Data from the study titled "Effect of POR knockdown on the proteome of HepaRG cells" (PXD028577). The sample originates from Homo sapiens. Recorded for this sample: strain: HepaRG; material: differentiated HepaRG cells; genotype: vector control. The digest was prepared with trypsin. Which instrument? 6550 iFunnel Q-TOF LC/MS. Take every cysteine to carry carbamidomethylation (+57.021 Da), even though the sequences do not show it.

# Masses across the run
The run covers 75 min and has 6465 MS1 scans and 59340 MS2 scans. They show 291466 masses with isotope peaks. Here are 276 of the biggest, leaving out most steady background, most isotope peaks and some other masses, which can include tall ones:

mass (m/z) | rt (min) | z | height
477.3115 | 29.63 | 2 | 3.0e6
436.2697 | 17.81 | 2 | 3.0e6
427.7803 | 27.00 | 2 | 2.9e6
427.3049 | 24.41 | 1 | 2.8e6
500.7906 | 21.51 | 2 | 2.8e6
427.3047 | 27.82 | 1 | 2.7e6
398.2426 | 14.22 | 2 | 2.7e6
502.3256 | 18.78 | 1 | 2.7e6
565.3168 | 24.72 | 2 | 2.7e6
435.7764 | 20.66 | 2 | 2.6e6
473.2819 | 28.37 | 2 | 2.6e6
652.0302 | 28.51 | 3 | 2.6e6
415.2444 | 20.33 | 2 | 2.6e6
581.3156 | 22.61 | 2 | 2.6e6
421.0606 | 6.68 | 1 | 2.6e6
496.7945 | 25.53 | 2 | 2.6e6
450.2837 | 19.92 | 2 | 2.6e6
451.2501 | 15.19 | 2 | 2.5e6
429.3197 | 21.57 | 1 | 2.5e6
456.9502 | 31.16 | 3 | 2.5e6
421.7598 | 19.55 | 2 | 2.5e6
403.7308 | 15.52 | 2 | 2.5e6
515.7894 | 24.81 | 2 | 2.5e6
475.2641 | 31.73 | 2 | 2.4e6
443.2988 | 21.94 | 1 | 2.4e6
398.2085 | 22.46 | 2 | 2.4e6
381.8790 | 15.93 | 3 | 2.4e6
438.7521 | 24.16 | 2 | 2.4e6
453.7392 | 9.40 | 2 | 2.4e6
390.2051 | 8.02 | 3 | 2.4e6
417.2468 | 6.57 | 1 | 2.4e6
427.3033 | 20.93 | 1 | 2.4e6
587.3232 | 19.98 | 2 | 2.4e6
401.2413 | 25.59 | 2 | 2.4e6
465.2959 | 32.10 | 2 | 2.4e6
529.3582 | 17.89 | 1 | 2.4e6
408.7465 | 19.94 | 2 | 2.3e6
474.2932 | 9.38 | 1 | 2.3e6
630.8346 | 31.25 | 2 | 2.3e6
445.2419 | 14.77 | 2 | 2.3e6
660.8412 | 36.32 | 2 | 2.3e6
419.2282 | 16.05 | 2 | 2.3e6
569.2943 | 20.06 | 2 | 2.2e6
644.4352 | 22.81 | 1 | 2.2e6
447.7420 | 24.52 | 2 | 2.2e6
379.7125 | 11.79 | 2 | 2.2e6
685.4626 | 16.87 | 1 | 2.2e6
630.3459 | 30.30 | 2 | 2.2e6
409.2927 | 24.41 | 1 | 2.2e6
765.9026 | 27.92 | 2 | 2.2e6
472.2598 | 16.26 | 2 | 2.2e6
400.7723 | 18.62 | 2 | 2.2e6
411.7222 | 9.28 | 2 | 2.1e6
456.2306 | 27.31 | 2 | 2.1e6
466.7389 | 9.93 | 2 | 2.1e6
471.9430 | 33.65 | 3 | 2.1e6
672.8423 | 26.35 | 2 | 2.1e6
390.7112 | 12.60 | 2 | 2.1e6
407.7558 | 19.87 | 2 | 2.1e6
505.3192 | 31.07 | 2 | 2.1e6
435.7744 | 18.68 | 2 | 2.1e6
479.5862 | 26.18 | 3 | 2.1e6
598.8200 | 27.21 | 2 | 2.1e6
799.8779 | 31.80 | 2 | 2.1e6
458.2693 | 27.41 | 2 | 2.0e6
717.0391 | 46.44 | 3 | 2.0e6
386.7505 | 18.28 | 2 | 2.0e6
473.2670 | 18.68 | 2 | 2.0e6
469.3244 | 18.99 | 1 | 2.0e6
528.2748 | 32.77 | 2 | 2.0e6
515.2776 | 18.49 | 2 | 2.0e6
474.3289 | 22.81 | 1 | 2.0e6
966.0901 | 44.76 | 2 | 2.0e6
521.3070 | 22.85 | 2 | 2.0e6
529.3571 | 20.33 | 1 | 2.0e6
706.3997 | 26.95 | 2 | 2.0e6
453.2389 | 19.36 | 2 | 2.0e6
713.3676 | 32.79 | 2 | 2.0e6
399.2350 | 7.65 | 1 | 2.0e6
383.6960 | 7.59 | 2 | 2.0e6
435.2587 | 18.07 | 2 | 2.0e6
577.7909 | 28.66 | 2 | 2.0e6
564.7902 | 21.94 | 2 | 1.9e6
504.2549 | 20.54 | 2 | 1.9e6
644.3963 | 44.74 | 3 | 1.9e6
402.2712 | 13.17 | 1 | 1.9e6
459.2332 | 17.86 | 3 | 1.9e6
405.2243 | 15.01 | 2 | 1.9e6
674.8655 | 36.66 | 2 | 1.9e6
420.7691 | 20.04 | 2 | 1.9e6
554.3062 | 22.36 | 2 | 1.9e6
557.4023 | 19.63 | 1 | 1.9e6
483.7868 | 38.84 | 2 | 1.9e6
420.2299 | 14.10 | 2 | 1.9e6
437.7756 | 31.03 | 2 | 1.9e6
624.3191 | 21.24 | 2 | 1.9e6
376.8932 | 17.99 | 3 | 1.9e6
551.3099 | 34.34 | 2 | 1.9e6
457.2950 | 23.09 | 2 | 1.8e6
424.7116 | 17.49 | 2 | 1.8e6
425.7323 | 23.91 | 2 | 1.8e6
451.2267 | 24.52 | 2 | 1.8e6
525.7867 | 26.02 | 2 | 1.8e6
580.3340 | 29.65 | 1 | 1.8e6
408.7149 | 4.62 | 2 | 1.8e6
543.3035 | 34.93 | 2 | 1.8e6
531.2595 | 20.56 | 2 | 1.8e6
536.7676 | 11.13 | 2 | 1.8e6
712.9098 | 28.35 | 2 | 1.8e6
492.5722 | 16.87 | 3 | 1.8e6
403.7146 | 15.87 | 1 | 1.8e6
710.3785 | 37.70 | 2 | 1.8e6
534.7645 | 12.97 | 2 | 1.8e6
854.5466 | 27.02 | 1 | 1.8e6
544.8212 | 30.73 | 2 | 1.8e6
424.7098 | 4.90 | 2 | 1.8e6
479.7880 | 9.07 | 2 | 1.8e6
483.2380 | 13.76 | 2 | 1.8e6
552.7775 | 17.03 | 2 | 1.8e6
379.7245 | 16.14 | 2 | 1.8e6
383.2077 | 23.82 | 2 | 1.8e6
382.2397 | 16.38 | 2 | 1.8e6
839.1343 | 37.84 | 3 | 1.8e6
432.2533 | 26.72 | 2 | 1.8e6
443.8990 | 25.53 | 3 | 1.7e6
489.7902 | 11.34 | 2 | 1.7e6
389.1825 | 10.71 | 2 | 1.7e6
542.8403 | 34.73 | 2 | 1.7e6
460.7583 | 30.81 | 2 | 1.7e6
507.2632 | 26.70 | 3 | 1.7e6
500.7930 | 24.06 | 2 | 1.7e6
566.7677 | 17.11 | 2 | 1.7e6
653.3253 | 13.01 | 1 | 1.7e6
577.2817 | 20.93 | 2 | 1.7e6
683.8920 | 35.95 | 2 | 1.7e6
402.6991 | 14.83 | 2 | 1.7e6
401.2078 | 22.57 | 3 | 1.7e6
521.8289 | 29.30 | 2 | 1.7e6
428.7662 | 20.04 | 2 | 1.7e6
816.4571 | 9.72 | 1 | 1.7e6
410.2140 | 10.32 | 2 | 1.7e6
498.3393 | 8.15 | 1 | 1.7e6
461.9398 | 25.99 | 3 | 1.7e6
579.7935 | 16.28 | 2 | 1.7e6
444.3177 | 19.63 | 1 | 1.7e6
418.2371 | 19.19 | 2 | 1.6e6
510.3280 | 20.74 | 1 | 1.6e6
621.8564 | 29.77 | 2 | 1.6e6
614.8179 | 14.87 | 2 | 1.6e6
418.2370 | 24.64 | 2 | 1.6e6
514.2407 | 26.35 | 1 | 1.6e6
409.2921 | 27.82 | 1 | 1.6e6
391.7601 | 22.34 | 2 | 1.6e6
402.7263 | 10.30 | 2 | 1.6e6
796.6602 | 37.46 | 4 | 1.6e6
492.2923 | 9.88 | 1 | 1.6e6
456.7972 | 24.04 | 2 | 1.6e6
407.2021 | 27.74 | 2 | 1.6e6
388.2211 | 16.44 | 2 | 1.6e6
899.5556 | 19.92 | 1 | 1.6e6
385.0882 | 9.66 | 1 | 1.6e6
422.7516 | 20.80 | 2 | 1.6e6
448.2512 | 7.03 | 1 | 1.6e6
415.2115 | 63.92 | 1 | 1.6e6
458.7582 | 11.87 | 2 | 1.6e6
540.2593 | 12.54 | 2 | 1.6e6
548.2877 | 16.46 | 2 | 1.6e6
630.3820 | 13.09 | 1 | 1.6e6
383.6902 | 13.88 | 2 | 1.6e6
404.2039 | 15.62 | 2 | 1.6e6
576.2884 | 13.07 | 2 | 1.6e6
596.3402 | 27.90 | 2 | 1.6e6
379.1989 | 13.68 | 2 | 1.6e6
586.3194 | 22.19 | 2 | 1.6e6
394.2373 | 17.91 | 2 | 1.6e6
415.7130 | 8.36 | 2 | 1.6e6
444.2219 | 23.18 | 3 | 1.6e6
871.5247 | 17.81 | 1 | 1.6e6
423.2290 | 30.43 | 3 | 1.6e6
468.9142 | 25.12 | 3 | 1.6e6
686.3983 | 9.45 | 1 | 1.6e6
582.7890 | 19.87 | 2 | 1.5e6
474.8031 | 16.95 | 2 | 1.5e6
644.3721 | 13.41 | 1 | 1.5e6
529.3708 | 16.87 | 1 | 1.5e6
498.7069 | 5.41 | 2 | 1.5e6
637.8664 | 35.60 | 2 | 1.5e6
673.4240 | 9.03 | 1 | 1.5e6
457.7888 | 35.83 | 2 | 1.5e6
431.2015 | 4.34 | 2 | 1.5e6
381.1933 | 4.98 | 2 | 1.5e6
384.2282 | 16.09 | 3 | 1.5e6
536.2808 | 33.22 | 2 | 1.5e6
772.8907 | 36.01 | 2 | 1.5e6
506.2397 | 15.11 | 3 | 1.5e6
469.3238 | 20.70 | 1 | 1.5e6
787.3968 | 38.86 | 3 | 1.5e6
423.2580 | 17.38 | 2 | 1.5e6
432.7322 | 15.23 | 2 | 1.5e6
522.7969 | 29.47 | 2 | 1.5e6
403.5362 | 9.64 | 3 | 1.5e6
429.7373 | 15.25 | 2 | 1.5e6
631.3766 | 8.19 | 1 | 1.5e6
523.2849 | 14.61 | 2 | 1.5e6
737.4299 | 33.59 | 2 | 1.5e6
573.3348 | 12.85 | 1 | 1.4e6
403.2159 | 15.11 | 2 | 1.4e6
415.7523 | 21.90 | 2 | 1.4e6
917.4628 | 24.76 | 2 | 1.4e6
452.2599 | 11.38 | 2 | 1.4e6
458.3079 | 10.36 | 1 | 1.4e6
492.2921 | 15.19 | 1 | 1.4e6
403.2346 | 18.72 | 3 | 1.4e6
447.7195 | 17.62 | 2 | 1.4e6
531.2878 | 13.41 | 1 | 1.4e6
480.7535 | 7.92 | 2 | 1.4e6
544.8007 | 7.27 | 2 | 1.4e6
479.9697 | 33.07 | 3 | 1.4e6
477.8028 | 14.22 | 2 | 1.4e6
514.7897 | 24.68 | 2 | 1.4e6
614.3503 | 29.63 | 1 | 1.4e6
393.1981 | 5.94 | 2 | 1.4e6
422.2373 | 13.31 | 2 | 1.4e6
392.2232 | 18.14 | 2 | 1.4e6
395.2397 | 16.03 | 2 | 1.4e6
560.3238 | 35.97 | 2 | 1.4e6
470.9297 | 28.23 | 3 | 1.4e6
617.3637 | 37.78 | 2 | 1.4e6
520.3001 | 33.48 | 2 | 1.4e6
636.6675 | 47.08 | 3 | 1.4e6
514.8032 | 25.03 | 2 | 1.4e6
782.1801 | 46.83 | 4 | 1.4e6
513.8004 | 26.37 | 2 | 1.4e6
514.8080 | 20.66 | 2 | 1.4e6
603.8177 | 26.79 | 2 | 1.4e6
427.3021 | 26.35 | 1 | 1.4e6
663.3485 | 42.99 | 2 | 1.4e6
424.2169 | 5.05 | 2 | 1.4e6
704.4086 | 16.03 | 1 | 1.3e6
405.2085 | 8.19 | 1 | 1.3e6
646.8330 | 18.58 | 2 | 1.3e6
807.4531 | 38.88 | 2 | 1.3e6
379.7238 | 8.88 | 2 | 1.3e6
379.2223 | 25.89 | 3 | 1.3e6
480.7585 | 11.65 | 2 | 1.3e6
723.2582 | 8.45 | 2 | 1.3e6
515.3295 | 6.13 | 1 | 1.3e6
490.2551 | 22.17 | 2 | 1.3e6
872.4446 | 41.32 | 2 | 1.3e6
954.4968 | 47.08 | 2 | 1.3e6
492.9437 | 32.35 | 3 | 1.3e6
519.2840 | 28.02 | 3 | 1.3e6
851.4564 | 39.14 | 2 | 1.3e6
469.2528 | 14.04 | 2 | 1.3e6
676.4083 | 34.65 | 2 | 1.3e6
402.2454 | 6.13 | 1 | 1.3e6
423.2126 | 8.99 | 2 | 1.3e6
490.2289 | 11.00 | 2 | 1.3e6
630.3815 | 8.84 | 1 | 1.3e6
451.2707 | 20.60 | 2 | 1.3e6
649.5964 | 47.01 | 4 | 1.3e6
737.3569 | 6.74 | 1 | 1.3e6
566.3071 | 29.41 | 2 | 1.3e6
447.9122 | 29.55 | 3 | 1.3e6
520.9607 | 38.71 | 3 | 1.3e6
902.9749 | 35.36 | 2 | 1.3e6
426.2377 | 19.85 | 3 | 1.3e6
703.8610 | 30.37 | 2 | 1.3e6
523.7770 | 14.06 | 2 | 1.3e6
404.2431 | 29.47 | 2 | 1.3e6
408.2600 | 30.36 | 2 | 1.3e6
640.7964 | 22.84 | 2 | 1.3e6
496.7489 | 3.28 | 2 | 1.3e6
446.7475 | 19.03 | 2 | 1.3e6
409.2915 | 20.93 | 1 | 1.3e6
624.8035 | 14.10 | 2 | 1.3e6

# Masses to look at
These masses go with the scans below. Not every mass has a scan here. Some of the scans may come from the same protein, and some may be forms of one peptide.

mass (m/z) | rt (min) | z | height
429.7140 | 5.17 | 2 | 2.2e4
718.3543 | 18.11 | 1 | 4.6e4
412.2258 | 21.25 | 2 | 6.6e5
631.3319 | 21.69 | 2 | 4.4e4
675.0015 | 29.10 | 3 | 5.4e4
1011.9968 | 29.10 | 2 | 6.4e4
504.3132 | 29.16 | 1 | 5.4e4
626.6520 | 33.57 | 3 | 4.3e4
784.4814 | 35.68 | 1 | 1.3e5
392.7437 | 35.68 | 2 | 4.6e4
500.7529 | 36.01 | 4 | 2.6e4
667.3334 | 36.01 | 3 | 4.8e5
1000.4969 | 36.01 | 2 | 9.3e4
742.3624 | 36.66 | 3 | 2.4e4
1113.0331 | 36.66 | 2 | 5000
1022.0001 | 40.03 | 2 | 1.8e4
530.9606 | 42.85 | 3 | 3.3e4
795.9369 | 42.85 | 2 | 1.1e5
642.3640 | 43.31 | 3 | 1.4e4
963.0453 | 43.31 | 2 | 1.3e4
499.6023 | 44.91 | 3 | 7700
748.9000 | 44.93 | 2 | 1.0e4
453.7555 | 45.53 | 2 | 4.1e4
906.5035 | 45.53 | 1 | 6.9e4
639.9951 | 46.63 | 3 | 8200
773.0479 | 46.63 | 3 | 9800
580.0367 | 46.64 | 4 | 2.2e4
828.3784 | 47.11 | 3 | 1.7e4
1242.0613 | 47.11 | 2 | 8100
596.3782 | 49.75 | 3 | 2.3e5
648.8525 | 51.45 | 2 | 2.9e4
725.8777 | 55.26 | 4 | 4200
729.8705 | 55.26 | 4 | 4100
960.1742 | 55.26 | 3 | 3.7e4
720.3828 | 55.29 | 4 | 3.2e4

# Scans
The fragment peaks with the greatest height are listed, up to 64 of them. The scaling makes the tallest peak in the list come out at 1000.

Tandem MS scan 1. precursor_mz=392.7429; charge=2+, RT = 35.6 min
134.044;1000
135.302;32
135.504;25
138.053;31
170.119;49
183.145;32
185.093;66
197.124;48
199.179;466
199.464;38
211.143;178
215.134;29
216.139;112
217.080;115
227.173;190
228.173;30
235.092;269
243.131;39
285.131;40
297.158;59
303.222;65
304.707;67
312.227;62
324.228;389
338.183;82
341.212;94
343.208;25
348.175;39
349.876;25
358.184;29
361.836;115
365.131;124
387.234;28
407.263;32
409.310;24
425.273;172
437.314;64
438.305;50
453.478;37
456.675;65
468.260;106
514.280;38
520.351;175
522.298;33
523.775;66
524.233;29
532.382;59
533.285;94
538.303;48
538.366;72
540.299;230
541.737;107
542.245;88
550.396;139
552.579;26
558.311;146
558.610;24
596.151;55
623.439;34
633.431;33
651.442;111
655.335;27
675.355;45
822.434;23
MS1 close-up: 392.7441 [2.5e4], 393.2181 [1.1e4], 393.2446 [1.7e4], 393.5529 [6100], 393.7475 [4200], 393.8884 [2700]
Peak labels: y1 (134.04) | y2 (235.09) | y3 (348.18) | y5 (558.31) | b2 (227.17) | b3 (324.23) | b4 (437.31) | b5 (550.40) | b6 (651.44) | y2-H2O (217.08) | y5-H2O (540.30) | b5-H2O (532.38) | b6-H2O (633.43) | a2 (199.18) | IP internal (211.14) | PLLT internal (425.27)
Best candidate: IIPLLTD (95%)

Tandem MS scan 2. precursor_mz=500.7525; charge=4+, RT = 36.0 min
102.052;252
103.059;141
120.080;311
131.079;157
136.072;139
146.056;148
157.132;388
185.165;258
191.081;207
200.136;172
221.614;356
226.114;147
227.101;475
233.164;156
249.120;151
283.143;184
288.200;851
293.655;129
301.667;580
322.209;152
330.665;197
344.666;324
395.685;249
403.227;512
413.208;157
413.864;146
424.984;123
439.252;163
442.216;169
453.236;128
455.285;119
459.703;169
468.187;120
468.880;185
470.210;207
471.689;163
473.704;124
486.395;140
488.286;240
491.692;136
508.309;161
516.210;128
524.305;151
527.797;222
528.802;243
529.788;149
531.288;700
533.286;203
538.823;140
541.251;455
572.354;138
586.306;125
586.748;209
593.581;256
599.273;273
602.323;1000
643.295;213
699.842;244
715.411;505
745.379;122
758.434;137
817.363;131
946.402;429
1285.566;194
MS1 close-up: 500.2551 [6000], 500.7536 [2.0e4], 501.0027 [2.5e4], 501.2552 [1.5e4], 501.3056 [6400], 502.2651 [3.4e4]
Peak labels: y2 (288.20) | y3 (403.23) | y4 (531.29) | y5 (602.32) | y5^2+ (301.67) | y6 (715.41) | y9^2+ (527.80) | b5 (470.21) | b6 (541.25) | b7^2+ (344.67) | b8 (817.36) | b9 (946.40) | b9^2+ (473.70) | b11^2+ (586.75) | b12 (1285.57) | b12^2+ (643.30) | b13^2+ (699.84) | a5 (442.22) | EP internal (227.10) | PELLA internal (524.31) | imm F (120.08)
Best candidate: GGHFAAFEEPELLAQDIR (99%)

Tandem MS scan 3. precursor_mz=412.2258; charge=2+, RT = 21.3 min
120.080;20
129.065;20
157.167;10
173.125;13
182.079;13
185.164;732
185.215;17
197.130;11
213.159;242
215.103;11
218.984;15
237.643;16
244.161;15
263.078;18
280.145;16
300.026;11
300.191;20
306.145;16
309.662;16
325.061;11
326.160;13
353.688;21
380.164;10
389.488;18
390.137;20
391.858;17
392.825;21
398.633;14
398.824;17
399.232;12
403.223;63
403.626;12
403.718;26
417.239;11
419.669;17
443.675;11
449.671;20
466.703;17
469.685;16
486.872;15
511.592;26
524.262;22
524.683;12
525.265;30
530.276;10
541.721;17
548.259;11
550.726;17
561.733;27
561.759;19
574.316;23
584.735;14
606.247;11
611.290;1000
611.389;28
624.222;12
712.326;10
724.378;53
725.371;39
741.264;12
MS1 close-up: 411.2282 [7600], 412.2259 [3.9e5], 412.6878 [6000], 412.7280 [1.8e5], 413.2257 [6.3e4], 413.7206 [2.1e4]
Peak labels: nothing assigned
Best candidate: unidentified

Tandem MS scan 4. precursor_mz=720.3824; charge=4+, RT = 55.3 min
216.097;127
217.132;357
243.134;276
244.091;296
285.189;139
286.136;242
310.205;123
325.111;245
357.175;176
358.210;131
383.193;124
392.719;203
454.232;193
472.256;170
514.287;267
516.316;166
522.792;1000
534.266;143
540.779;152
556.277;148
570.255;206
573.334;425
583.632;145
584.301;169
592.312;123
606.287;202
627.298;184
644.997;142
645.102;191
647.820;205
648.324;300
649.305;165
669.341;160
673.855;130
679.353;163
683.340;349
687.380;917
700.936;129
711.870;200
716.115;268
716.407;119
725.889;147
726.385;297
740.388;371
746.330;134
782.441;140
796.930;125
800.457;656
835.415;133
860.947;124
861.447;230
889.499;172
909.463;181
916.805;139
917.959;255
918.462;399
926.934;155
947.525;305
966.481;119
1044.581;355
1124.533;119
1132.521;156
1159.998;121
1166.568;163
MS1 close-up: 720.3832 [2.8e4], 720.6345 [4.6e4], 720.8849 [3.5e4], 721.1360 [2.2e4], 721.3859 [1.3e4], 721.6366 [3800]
Peak labels: y4 (516.32) | y5 (573.33) | y6 (687.38) | y7 (800.46) | y8 (947.53) | y9 (1044.58) | y9^2+ (522.79) | b3 (286.14) | b4 (383.19) | b5 (454.23) | b7 (746.33) | b10^2+ (534.27) | b11 (1166.57) | b12^2+ (647.82) | b13^2+ (683.34) | b16^2+ (860.95) | b17^2+ (917.96) | b18^2+ (966.48) | y7-H2O (782.44) | y9-NH3^2+ (514.29) | b17-NH3^2+ (909.46) | precursor-NH3^4+ (716.12) | EN-CO internal (216.10) | IE internal (243.13) | EN internal (244.09) | IEN internal (357.18) | PFL internal (358.21) | NPFL internal (472.26) | b12^2+ isotope (648.32) | b16^2+ isotope (861.45) | b17^2+ isotope (918.46)
Best candidate: LGDPAEYAHLVQAIIENPFLNGEVIR (99%)

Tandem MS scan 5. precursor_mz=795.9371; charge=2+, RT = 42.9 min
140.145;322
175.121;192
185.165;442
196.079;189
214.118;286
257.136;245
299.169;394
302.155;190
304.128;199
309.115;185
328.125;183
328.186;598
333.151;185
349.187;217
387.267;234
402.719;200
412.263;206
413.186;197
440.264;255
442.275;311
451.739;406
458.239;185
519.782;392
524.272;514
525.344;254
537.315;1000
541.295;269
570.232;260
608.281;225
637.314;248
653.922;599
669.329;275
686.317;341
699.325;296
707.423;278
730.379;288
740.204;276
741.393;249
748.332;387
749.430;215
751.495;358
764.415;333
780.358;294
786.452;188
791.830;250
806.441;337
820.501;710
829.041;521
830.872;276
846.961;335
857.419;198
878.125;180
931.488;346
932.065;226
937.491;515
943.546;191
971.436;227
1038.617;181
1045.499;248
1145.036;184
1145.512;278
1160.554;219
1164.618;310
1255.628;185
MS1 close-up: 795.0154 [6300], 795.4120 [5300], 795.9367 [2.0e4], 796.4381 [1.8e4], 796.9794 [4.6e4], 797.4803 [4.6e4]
Peak labels: y1 (175.12) | y3 (387.27) | y6 (749.43) | y7 (806.44) | y8 (937.49) | y10 (1164.62) | b3 (328.19) | b5 (541.30) | b5-NH3 (524.27) | a2 (185.17)
Best candidate: VLDVNLMGTFNVIR (99%)

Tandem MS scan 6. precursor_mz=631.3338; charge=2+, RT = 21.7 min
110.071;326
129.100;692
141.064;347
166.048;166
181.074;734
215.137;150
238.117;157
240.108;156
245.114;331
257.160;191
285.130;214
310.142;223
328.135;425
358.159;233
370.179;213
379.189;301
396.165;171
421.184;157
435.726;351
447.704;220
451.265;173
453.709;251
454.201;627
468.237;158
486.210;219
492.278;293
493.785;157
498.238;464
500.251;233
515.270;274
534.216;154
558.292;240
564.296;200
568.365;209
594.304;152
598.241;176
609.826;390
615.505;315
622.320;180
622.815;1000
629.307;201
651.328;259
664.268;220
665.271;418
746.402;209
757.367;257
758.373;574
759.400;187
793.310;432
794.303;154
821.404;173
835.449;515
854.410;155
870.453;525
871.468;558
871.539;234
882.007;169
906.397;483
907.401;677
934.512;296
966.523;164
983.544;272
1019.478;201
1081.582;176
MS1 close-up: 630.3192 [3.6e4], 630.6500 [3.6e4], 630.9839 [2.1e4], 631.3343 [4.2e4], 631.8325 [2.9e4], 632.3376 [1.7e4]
Peak labels: y5 (564.30) | y6 (651.33) | y8 (835.45) | y9 (934.51) | y10 (1081.58) | b1 (181.07) | b2 (328.14) | b4 (498.24) | y7-H2O (746.40) | precursor-H2O^2+ (622.32) | precursor-NH3^2+ (622.82) | imm H (110.07)
Best candidate: (+43.01)-HFVALSTNTTK (85%)

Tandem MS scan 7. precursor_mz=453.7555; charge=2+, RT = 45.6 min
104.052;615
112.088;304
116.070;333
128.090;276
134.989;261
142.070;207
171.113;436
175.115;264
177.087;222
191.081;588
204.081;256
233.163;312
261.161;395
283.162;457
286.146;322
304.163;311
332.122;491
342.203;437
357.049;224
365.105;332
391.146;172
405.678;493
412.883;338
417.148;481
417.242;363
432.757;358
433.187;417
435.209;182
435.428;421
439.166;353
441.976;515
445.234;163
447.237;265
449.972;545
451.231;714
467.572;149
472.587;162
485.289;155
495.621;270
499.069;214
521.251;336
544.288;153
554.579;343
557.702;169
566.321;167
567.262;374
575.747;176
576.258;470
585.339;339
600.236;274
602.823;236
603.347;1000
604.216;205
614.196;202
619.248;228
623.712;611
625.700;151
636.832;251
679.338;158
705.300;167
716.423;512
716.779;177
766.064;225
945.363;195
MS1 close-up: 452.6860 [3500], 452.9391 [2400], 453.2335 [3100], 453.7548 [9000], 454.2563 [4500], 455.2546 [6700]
Peak labels: y1 (175.12) | y3 (417.24) | y6 (716.42) | b1 (191.08) | b2 (304.16) | b5 (603.35) | y2-H2O (286.15) | b5-H2O (585.34) | precursor-NH3^2+ (445.23)
Best candidate: (+43.01)-FLSVLER (90%)

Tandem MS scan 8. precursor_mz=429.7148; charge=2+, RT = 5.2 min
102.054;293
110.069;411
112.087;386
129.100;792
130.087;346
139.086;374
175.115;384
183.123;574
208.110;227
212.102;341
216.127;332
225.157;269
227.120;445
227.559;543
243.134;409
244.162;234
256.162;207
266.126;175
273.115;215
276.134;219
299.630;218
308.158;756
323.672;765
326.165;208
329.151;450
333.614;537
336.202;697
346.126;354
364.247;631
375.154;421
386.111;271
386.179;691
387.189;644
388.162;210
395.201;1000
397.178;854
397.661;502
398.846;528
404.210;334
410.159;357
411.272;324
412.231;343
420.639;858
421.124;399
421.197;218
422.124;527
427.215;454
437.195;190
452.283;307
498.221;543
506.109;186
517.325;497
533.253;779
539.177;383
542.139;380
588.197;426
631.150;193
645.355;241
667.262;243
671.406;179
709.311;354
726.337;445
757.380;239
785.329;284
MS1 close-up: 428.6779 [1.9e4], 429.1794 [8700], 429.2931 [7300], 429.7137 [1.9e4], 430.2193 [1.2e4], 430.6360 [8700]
Peak labels: y3 (404.21) | y4 (533.25) | b3 (326.17) | y1-NH3 (130.09) | y3-NH3 (387.19) | b3-H2O (308.16) | b4-H2O (437.20) | precursor-NH3^2+ (421.20) | imm E (102.05)
Best candidate: VEPEQEK (65%)

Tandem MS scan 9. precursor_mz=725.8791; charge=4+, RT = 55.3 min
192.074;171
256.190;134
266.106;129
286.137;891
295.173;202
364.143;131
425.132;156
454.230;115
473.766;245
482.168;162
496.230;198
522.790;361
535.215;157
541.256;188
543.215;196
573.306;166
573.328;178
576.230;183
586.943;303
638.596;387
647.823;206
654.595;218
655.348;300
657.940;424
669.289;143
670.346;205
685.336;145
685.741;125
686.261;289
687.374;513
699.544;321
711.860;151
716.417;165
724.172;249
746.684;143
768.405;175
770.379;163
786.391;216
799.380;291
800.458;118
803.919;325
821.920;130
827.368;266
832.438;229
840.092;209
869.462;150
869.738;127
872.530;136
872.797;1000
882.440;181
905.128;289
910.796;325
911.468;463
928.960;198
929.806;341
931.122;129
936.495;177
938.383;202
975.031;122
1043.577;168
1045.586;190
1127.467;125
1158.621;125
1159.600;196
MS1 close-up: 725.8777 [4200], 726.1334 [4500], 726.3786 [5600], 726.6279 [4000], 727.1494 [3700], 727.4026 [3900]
Relative to scan 4, the neutral mass is about 21.99 Da heavier. Shared peaks include scan 4's b3, b5, b12^2+, y5, y6, y7 and y9^2+. Shifted by that mass, divided by the ion's charge: scan 4's b17^2+ to 928.96.
Peak labels: y5 (573.33) | y6 (687.37) | y7 (800.46) | y9^2+ (522.79) | y10 (1158.62) | y12^2+ (711.86) | y13^2+ (768.41) | y14^2+ (803.92) | y20^2+ (1159.60) | y22^3+ (840.09) | y24^3+ (910.80) | y25^3+ (929.81) | b3 (286.14) | b5 (454.23) | b12^2+ (647.82) | b17^2+ (928.96) | y6-NH3 (670.35)
Best candidate: LGDPAEYAHLVQAIIENPFLNGEVIR with a sodium ion in place of a proton (+21.982 Da); the site is not settled (90%)

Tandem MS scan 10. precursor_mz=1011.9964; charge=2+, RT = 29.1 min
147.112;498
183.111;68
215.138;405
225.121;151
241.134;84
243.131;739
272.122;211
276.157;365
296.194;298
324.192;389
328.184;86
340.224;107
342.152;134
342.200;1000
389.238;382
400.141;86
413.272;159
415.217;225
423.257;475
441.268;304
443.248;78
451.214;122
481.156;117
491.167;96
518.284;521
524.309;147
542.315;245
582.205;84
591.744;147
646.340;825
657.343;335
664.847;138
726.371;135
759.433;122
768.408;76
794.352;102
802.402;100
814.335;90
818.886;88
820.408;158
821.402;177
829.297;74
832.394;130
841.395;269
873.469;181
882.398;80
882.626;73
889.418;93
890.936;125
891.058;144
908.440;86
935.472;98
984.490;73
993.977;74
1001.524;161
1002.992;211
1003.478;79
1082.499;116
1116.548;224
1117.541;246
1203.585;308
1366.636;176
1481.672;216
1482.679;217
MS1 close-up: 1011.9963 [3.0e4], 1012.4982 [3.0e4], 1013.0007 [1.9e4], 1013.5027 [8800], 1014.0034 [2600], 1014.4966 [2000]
Peak labels: y1 (147.11) | y2 (276.16) | y3 (389.24) | y4 (518.28) | y5 (646.34) | y6 (759.43) | y7 (873.47) | y8 (1001.52) | y9 (1116.55) | y10 (1203.59) | y11 (1366.64) | y12 (1481.67) | y14^2+ (841.40) | y15^2+ (890.94) | b2 (243.13) | b3 (342.20) | b4 (441.27) | b5 (542.32) | b6 (657.34) | b7 (820.41) | y8-NH3 (984.49) | y14-H2O^2+ (832.39) | b2-H2O (225.12) | b3-H2O (324.19) | b4-H2O (423.26) | b5-H2O (524.31) | b7-H2O (802.40) | b8-H2O (889.42) | a2 (215.14) | a4 (413.27) | precursor-H2O^2+ (1002.99) | precursor-NH3^2+ (1003.48) | VVTD internal (415.22) | DYSD internal (481.16) | y12 isotope (1482.68)
Best candidate: EIVVTDYSDQNLQELEK (99%)

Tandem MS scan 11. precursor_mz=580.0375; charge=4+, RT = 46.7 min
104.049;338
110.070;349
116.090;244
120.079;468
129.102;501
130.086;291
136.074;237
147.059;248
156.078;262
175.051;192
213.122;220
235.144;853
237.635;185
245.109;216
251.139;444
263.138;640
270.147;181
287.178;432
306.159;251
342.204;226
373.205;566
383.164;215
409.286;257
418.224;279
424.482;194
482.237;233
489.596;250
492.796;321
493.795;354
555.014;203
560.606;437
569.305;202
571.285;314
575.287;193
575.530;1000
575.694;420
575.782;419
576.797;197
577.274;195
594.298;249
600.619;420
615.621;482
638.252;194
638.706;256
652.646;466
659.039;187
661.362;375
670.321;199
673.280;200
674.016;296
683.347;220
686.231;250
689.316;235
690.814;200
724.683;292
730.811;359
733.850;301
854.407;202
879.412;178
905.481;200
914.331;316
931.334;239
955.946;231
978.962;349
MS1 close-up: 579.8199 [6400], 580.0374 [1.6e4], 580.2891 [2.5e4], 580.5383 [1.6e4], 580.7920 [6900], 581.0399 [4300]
Peak labels: y3 (373.21) | y4^2+ (237.64) | y5^2+ (306.16) | y12^2+ (733.85) | y15^2+ (879.41) | y17^3+ (652.65) | b2 (263.14) | y1-H2O (129.10) | y1-NH3 (130.09) | y11-H2O^2+ (689.32) | a2 (235.14) | precursor-H2O^4+ (575.53) | precursor-NH3^4+ (575.78) | imm H (110.07) | imm F (120.08) | imm Y (136.07)
Best candidate: VYVPTGFSAFPFELLHTPEK and a potassium ion in place of a proton (+37.956 Da), position not fixed by the fragments (40%)

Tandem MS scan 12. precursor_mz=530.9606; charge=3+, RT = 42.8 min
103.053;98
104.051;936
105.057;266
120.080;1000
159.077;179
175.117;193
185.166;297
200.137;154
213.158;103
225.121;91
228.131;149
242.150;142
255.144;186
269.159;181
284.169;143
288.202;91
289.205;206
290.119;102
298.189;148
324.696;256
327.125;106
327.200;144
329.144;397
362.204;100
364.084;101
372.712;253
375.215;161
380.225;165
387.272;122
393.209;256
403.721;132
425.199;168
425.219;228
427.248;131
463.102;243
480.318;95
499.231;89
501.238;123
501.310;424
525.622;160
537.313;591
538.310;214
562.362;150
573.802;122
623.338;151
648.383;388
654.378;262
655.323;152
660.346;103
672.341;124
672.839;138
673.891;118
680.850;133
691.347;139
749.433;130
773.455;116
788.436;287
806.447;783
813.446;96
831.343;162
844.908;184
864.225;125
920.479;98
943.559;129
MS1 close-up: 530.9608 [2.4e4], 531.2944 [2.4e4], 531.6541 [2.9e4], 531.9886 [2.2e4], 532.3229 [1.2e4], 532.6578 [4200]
Same neutral mass as scan 5, at another charge and at about the same time. The peaks in common include scan 5's y1, y3, y6 and y7.
Peak labels: y1 (175.12) | y2 (288.20) | y3 (387.27) | y4 (501.31) | y5 (648.38) | y5^2+ (324.70) | y6 (749.43) | y6^2+ (375.22) | y7 (806.45) | y7^2+ (403.72) | b2 (213.16) | b4 (427.25) | b6 (654.38) | y7-H2O (788.44) | y8-NH3 (920.48) | y10-H2O^2+ (573.80) | y11-H2O^2+ (623.34) | y12-H2O^2+ (680.85) | a2 (185.17) | GT internal (159.08) | NL-CO internal (200.14) | NL internal (228.13) | VNL internal (327.20) | DVN internal (329.14) | imm M (104.05) | imm F (120.08)
Best candidate: VLDVNLMGTFNVIR (99%)

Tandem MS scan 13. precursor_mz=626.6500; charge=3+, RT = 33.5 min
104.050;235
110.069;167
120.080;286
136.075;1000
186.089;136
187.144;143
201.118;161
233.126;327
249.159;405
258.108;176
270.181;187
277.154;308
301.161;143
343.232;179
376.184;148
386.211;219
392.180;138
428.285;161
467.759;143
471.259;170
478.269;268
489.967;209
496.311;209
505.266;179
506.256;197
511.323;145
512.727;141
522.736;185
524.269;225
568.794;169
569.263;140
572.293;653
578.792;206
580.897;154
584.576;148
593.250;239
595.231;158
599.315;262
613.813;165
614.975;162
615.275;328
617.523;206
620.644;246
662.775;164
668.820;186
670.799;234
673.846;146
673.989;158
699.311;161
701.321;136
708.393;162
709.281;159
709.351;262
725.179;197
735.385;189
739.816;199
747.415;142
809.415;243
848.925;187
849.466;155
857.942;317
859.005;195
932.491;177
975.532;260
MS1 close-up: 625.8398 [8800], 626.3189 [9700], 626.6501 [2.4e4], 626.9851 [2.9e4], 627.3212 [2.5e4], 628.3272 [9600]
Peak labels: y6 (506.26) | y15^2+ (709.35) | y17^2+ (809.42) | y18^2+ (857.94) | y18^3+ (572.29) | y18-H2O^2+ (848.93) | b11-H2O^2+ (568.79) | a2 (233.13) | precursor-H2O^3+ (620.64) | EGA internal (258.11) | imm H (110.07) | imm F (120.08) | imm Y (136.08)
Best candidate: YPSLSLHGIEGAFSGSGAK (60%)

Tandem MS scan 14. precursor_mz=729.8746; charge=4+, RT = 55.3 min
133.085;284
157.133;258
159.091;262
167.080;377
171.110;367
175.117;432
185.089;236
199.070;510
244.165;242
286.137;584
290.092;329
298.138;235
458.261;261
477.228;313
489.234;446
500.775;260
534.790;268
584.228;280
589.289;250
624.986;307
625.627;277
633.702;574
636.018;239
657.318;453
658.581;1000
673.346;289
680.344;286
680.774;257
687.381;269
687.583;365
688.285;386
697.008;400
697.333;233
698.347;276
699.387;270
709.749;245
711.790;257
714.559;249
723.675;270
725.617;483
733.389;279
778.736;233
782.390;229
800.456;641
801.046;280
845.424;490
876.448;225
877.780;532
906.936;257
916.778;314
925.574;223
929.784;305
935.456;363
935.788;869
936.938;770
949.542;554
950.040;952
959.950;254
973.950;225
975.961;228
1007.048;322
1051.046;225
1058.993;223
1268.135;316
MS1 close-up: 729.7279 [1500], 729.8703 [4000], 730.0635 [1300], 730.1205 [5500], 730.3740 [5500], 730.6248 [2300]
Peak labels: y1 (175.12) | y6 (687.38) | y7 (800.46) | y20^3+ (778.74) | y22^3+ (845.42) | y23^3+ (877.78) | y23^4+ (658.58) | b2 (171.11) | b3 (286.14) | b17^2+ (936.94) | b19^2+ (1058.99) | precursor-NH3^4+ (725.62) | PAE internal (298.14)
Best candidate: LGDPAEYAHLVQAIIENPFLNGEVIR with a potassium ion in place of a proton (+37.956 Da); the site is not settled (40%)

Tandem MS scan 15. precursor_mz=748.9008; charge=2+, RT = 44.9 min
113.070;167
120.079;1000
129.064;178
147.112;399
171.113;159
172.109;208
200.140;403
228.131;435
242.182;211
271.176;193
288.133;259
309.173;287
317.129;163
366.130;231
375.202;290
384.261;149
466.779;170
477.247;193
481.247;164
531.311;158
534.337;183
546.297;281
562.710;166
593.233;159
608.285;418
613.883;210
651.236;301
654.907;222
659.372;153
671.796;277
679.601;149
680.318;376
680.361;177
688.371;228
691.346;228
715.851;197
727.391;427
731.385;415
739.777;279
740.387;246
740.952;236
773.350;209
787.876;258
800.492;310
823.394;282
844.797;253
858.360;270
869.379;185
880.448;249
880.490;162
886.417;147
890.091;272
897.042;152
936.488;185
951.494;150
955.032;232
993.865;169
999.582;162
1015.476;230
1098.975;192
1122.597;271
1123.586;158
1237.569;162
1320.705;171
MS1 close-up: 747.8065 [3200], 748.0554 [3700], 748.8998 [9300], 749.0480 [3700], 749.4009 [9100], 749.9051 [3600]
Peak labels: y1 (147.11) | y5 (531.31) | y6 (691.35) | y8 (951.49) | y9 (1122.60) | b2 (228.13) | b3 (375.20) | b4 (546.30) | a2 (200.14) | precursor-NH3^2+ (740.39) | imm F (120.08)
Best candidate: NLFK(+43.01)IFCLDGVK (90%)

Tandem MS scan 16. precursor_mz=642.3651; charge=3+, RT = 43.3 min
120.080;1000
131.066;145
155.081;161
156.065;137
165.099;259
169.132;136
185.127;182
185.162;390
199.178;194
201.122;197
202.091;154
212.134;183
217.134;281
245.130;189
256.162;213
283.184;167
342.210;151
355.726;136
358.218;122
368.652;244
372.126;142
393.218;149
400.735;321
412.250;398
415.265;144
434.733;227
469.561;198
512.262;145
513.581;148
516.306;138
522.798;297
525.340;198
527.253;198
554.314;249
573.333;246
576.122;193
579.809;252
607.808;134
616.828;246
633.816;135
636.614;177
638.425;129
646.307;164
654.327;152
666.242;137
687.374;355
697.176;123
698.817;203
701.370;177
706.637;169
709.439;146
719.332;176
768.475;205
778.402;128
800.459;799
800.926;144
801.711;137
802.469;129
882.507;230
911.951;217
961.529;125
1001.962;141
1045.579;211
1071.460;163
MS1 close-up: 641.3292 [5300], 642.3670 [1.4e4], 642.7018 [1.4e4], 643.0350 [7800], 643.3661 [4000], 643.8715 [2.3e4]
Against scan 4, this peptide measures about 953.43 Da lighter. Shared peaks include scan 4's y4, y5, y6, y7 and y9^2+.
Peak labels: y4 (516.31) | y5 (573.33) | y6 (687.37) | y7 (800.46) | y7^2+ (400.74) | y9^2+ (522.80) | y10^2+ (579.81) | b4 (412.25) | b5 (525.34) | b6 (638.43) | b9-NH3 (961.53) | a2 (185.16) | imm F (120.08)
Best candidate: LVQAIIENPFLNGEVIR (99%)

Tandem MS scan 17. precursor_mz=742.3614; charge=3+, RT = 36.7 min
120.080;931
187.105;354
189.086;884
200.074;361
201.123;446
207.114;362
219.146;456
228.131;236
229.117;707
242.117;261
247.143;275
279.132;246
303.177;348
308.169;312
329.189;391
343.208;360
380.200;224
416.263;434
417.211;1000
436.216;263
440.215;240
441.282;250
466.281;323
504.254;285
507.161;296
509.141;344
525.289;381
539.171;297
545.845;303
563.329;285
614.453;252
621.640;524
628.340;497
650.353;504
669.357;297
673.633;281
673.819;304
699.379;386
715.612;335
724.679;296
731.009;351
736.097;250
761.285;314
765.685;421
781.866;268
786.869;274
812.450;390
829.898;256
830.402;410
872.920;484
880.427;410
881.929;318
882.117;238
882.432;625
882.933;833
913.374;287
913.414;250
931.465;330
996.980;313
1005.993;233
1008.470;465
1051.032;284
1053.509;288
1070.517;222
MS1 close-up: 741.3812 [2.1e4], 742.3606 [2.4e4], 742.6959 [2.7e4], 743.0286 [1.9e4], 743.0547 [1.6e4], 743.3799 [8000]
Peak labels: y2 (303.18) | y3 (416.26) | y4 (563.33) | y5 (650.35) | y7^2+ (440.22) | y8 (1008.47) | y13^2+ (781.87) | y15^2+ (881.93) | y16^2+ (931.47) | b10 (1070.52) | b12^2+ (673.82) | y14-NH3^2+ (829.90) | y15-H2O^2+ (872.92) | b10-NH3 (1053.51) | a2 (189.09) | LGH internal (308.17) | imm F (120.08) | y14-NH3^2+ isotope (830.40) | y15^2+ isotope (882.43) | y15^2+ 2nd isotope (882.93)
Best candidate: ESFVSLGHNVFENDSFLQR (99%)

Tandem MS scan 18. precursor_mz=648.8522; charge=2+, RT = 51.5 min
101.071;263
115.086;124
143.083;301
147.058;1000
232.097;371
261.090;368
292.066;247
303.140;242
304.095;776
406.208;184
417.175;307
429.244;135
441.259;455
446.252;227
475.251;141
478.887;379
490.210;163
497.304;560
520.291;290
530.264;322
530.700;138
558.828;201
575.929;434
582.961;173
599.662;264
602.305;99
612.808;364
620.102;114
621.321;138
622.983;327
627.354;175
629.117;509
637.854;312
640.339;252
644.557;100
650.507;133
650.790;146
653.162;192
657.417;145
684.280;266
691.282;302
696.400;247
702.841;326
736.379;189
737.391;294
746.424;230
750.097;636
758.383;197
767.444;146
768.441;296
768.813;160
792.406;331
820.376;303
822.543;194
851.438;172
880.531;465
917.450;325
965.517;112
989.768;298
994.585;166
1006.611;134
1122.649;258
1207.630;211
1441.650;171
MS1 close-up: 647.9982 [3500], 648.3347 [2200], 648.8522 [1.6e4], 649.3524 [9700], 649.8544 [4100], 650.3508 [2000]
Peak labels: y4 (446.25) | y6 (696.40) | y7 (767.44) | y8 (880.53) | y9^2+ (497.30) | y10 (1122.65) | b2 (304.10) | b3 (417.18) | b4 (530.26) | b7 (851.44) | a1 (147.06) | precursor-NH3^2+ (640.34)
Best candidate: (+43.01)-MELLAHLLGEK (85%)

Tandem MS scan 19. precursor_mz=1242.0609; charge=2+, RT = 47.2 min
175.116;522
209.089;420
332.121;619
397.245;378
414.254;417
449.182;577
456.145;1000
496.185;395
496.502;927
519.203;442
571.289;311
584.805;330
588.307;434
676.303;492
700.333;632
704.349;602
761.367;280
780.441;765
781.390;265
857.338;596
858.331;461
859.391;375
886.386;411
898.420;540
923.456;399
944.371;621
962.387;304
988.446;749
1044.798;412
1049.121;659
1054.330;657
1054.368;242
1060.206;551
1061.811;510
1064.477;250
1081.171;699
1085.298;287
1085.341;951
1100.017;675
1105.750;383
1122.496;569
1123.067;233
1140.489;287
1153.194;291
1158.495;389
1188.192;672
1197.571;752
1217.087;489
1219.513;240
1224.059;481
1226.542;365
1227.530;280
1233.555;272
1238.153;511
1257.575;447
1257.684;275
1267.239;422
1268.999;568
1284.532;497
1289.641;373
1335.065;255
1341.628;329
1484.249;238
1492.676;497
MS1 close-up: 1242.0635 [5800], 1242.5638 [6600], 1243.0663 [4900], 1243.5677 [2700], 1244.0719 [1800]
Peak labels: y1 (175.12) | y5 (588.31) | y10 (1226.54) | y13^2+ (761.37) | y18^2+ (1064.48) | b8 (962.39) | b10 (1158.50) | b11 (1257.58) | y5-NH3 (571.29) | b2-H2O (209.09) | b7-H2O (857.34) | b8-H2O (944.37) | b10-H2O (1140.49) | precursor-NH3^2+ (1233.56)
Best candidate: EPEAFDWSPVVTYVCDLEGNR (90%)

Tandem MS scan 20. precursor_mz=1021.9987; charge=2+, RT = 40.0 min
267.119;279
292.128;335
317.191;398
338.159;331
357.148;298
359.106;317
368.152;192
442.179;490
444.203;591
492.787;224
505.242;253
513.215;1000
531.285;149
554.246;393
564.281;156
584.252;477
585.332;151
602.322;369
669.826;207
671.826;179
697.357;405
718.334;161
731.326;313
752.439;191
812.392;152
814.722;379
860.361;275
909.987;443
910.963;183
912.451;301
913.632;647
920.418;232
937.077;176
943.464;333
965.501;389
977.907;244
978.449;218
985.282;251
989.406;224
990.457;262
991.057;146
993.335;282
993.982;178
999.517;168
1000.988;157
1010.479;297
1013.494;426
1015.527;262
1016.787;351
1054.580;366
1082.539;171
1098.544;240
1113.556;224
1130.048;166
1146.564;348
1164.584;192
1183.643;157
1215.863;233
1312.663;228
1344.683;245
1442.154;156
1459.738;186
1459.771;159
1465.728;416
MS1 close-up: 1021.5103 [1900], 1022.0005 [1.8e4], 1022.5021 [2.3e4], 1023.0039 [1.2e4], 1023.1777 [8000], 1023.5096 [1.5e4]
Against scan 2, the neutral mass is about 43.00 Da heavier. The peaks in common include that scan's y4 and y5. Moved by the same mass: scan 2's b5 to 513.22, b6 to 584.25, b8 to 860.36, b9 to 989.41.
Peak labels: y4 (531.29) | y5 (602.32) | y9 (1054.58) | y10 (1183.64) | y11 (1312.66) | y12 (1459.74) | y16^2+ (943.46) | b4 (442.18) | b5 (513.22) | b6 (584.25) | b7 (731.33) | b8 (860.36) | b9 (989.41) | a3 (267.12) | precursor-NH3^2+ (1013.49)
Best candidate: (+43.01)-GGHFAAFEEPELLAQDIR (60%)

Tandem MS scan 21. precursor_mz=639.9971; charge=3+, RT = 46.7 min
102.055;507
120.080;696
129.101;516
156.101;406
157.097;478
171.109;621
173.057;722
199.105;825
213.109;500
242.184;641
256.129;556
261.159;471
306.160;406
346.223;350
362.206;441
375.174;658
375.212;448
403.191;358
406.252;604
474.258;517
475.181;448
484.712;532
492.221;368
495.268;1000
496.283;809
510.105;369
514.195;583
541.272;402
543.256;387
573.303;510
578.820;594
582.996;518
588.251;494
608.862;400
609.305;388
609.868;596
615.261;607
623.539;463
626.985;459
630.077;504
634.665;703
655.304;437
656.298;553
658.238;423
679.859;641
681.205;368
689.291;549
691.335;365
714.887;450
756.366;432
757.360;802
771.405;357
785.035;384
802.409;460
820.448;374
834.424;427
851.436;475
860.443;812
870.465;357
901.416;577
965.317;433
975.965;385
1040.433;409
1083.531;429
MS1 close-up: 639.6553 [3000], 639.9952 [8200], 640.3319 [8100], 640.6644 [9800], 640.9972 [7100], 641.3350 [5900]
Peak labels: y4 (474.26) | y5^2+ (306.16) | y12^2+ (714.89) | y15^2+ (860.44) | b2 (199.11) | b3 (256.13) | b4 (403.19) | y1-H2O (129.10) | y7-NH3 (820.45) | y15-H2O^2+ (851.44) | b6-H2O (543.26) | imm E (102.06) | imm F (120.08)
Best candidate: PTGFSAFPFELLHTPEK (25%)

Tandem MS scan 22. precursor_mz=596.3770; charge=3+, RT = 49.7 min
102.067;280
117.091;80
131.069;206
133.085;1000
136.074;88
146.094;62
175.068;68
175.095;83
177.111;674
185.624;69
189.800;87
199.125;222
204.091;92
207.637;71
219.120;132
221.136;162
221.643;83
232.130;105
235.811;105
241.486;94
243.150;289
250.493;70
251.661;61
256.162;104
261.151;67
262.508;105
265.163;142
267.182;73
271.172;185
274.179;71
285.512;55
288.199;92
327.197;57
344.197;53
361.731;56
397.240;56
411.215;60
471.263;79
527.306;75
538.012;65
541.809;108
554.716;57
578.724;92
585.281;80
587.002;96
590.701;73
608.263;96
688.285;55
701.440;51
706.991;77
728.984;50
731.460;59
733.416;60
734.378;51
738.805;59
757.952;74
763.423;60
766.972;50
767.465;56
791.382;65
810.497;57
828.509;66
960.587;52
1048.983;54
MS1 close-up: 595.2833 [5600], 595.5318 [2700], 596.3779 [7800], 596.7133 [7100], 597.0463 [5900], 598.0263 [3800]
Peak labels: nothing assigned
Best candidate: not identified

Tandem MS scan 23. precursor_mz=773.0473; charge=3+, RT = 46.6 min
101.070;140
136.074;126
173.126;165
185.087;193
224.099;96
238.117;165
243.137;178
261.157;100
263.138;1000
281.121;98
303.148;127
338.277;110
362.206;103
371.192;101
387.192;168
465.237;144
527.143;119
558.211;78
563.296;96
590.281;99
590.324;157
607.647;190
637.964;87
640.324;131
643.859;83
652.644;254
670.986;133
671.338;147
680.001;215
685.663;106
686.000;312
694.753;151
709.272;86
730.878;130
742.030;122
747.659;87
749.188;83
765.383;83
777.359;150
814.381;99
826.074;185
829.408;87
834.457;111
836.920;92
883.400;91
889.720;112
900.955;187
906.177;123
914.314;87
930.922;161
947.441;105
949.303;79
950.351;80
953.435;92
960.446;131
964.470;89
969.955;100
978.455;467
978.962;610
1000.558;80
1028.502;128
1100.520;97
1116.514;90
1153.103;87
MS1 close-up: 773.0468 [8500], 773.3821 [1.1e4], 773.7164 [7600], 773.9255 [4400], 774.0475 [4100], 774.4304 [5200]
Peak labels: nothing assigned
Best candidate: no reliable match

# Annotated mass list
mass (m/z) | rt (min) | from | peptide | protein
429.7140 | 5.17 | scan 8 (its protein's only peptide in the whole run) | VEPEQEK (uncertain) | KCNS2, if the peptide is right (rests on one peptide)
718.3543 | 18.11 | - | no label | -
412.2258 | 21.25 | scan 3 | no label | -
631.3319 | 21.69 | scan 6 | (+43.01)-HFVALSTNTTK | GPI
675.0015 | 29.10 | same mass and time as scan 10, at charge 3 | EIVVTDYSDQNLQELEK | NNMT
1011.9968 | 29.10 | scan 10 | EIVVTDYSDQNLQELEK | NNMT
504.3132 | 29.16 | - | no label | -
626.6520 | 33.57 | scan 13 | YPSLSLHGIEGAFSGSGAK (uncertain) | CNDP2, if the peptide is right
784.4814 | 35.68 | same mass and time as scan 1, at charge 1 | IIPLLTD | EPHX1 (or a close relative)
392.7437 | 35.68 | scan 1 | IIPLLTD | EPHX1 (or a close relative)
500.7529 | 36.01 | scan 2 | GGHFAAFEEPELLAQDIR | EPHX1
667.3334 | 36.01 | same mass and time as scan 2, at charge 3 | GGHFAAFEEPELLAQDIR | EPHX1
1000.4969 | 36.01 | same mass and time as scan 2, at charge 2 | GGHFAAFEEPELLAQDIR | EPHX1
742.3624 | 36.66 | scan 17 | ESFVSLGHNVFENDSFLQR | UGT1A1
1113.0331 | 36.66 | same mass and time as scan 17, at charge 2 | ESFVSLGHNVFENDSFLQR | UGT1A1
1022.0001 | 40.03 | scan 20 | (+43.01)-GGHFAAFEEPELLAQDIR (uncertain) | EPHX1, if the peptide is right
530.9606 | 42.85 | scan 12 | VLDVNLMGTFNVIR | HSD17B10
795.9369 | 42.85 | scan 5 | VLDVNLMGTFNVIR | HSD17B10
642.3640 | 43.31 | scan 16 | LVQAIIENPFLNGEVIR | HSD17B10
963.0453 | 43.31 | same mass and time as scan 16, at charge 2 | LVQAIIENPFLNGEVIR | HSD17B10
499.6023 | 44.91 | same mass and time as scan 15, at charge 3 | NLFK(+43.01)IFCLDGVK | NNMT
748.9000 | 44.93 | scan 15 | NLFK(+43.01)IFCLDGVK | NNMT
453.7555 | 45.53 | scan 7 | (+43.01)-FLSVLER | EPHX1
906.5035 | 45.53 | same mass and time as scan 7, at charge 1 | (+43.01)-FLSVLER | EPHX1
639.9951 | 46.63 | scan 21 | PTGFSAFPFELLHTPEK (only a guess) | EPHX1, if the peptide is right
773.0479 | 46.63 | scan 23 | no label | -
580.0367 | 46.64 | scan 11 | VYVPTGFSAFPFELLHTPEK with a potassium ion in place of a proton (+37.956 Da) (unlocalised) (only a guess) | EPHX1, if the peptide is right
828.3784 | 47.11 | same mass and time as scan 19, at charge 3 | EPEAFDWSPVVTYVCDLEGNR | NNMT
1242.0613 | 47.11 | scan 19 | EPEAFDWSPVVTYVCDLEGNR | NNMT
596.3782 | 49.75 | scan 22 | no label | -
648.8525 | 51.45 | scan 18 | (+43.01)-MELLAHLLGEK | GSTK1
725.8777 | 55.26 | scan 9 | LGDPAEYAHLVQAIIENPFLNGEVIR, carrying a sodium ion in place of a proton (+21.982 Da) at an undetermined site | HSD17B10
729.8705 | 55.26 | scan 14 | LGDPAEYAHLVQAIIENPFLNGEVIR with a potassium ion in place of a proton (+37.956 Da); the site is not settled (only a guess) | HSD17B10, if the peptide is right
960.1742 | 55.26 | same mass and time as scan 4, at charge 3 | LGDPAEYAHLVQAIIENPFLNGEVIR | HSD17B10
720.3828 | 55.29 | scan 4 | LGDPAEYAHLVQAIIENPFLNGEVIR | HSD17B10

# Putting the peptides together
- Scans 1, 2 and 7: 3 peptides of Epoxide hydrolase 1 (EPHX1, P07099). These scans cover residues 160-166, 429-446 and 448-454 of its 455 residues. 1 of the peptides could also come from a close relative. Scans 11, 20 and 21 may belong here too.
- Scans 4, 5, 9, 12 and 16: 3 peptides of 3-hydroxyacyl-CoA dehydrogenase type-2 (HSD17B10, Q99714). These scans cover residues 117-130 and 227-252 of its 261 residues. Scan 14 may belong here too.
- Scans 10, 15 and 19: 3 peptides of Nicotinamide N-methyltransferase (NNMT, P40261). These scans cover residues 44-55, 80-96 and 101-121 of its 264 residues.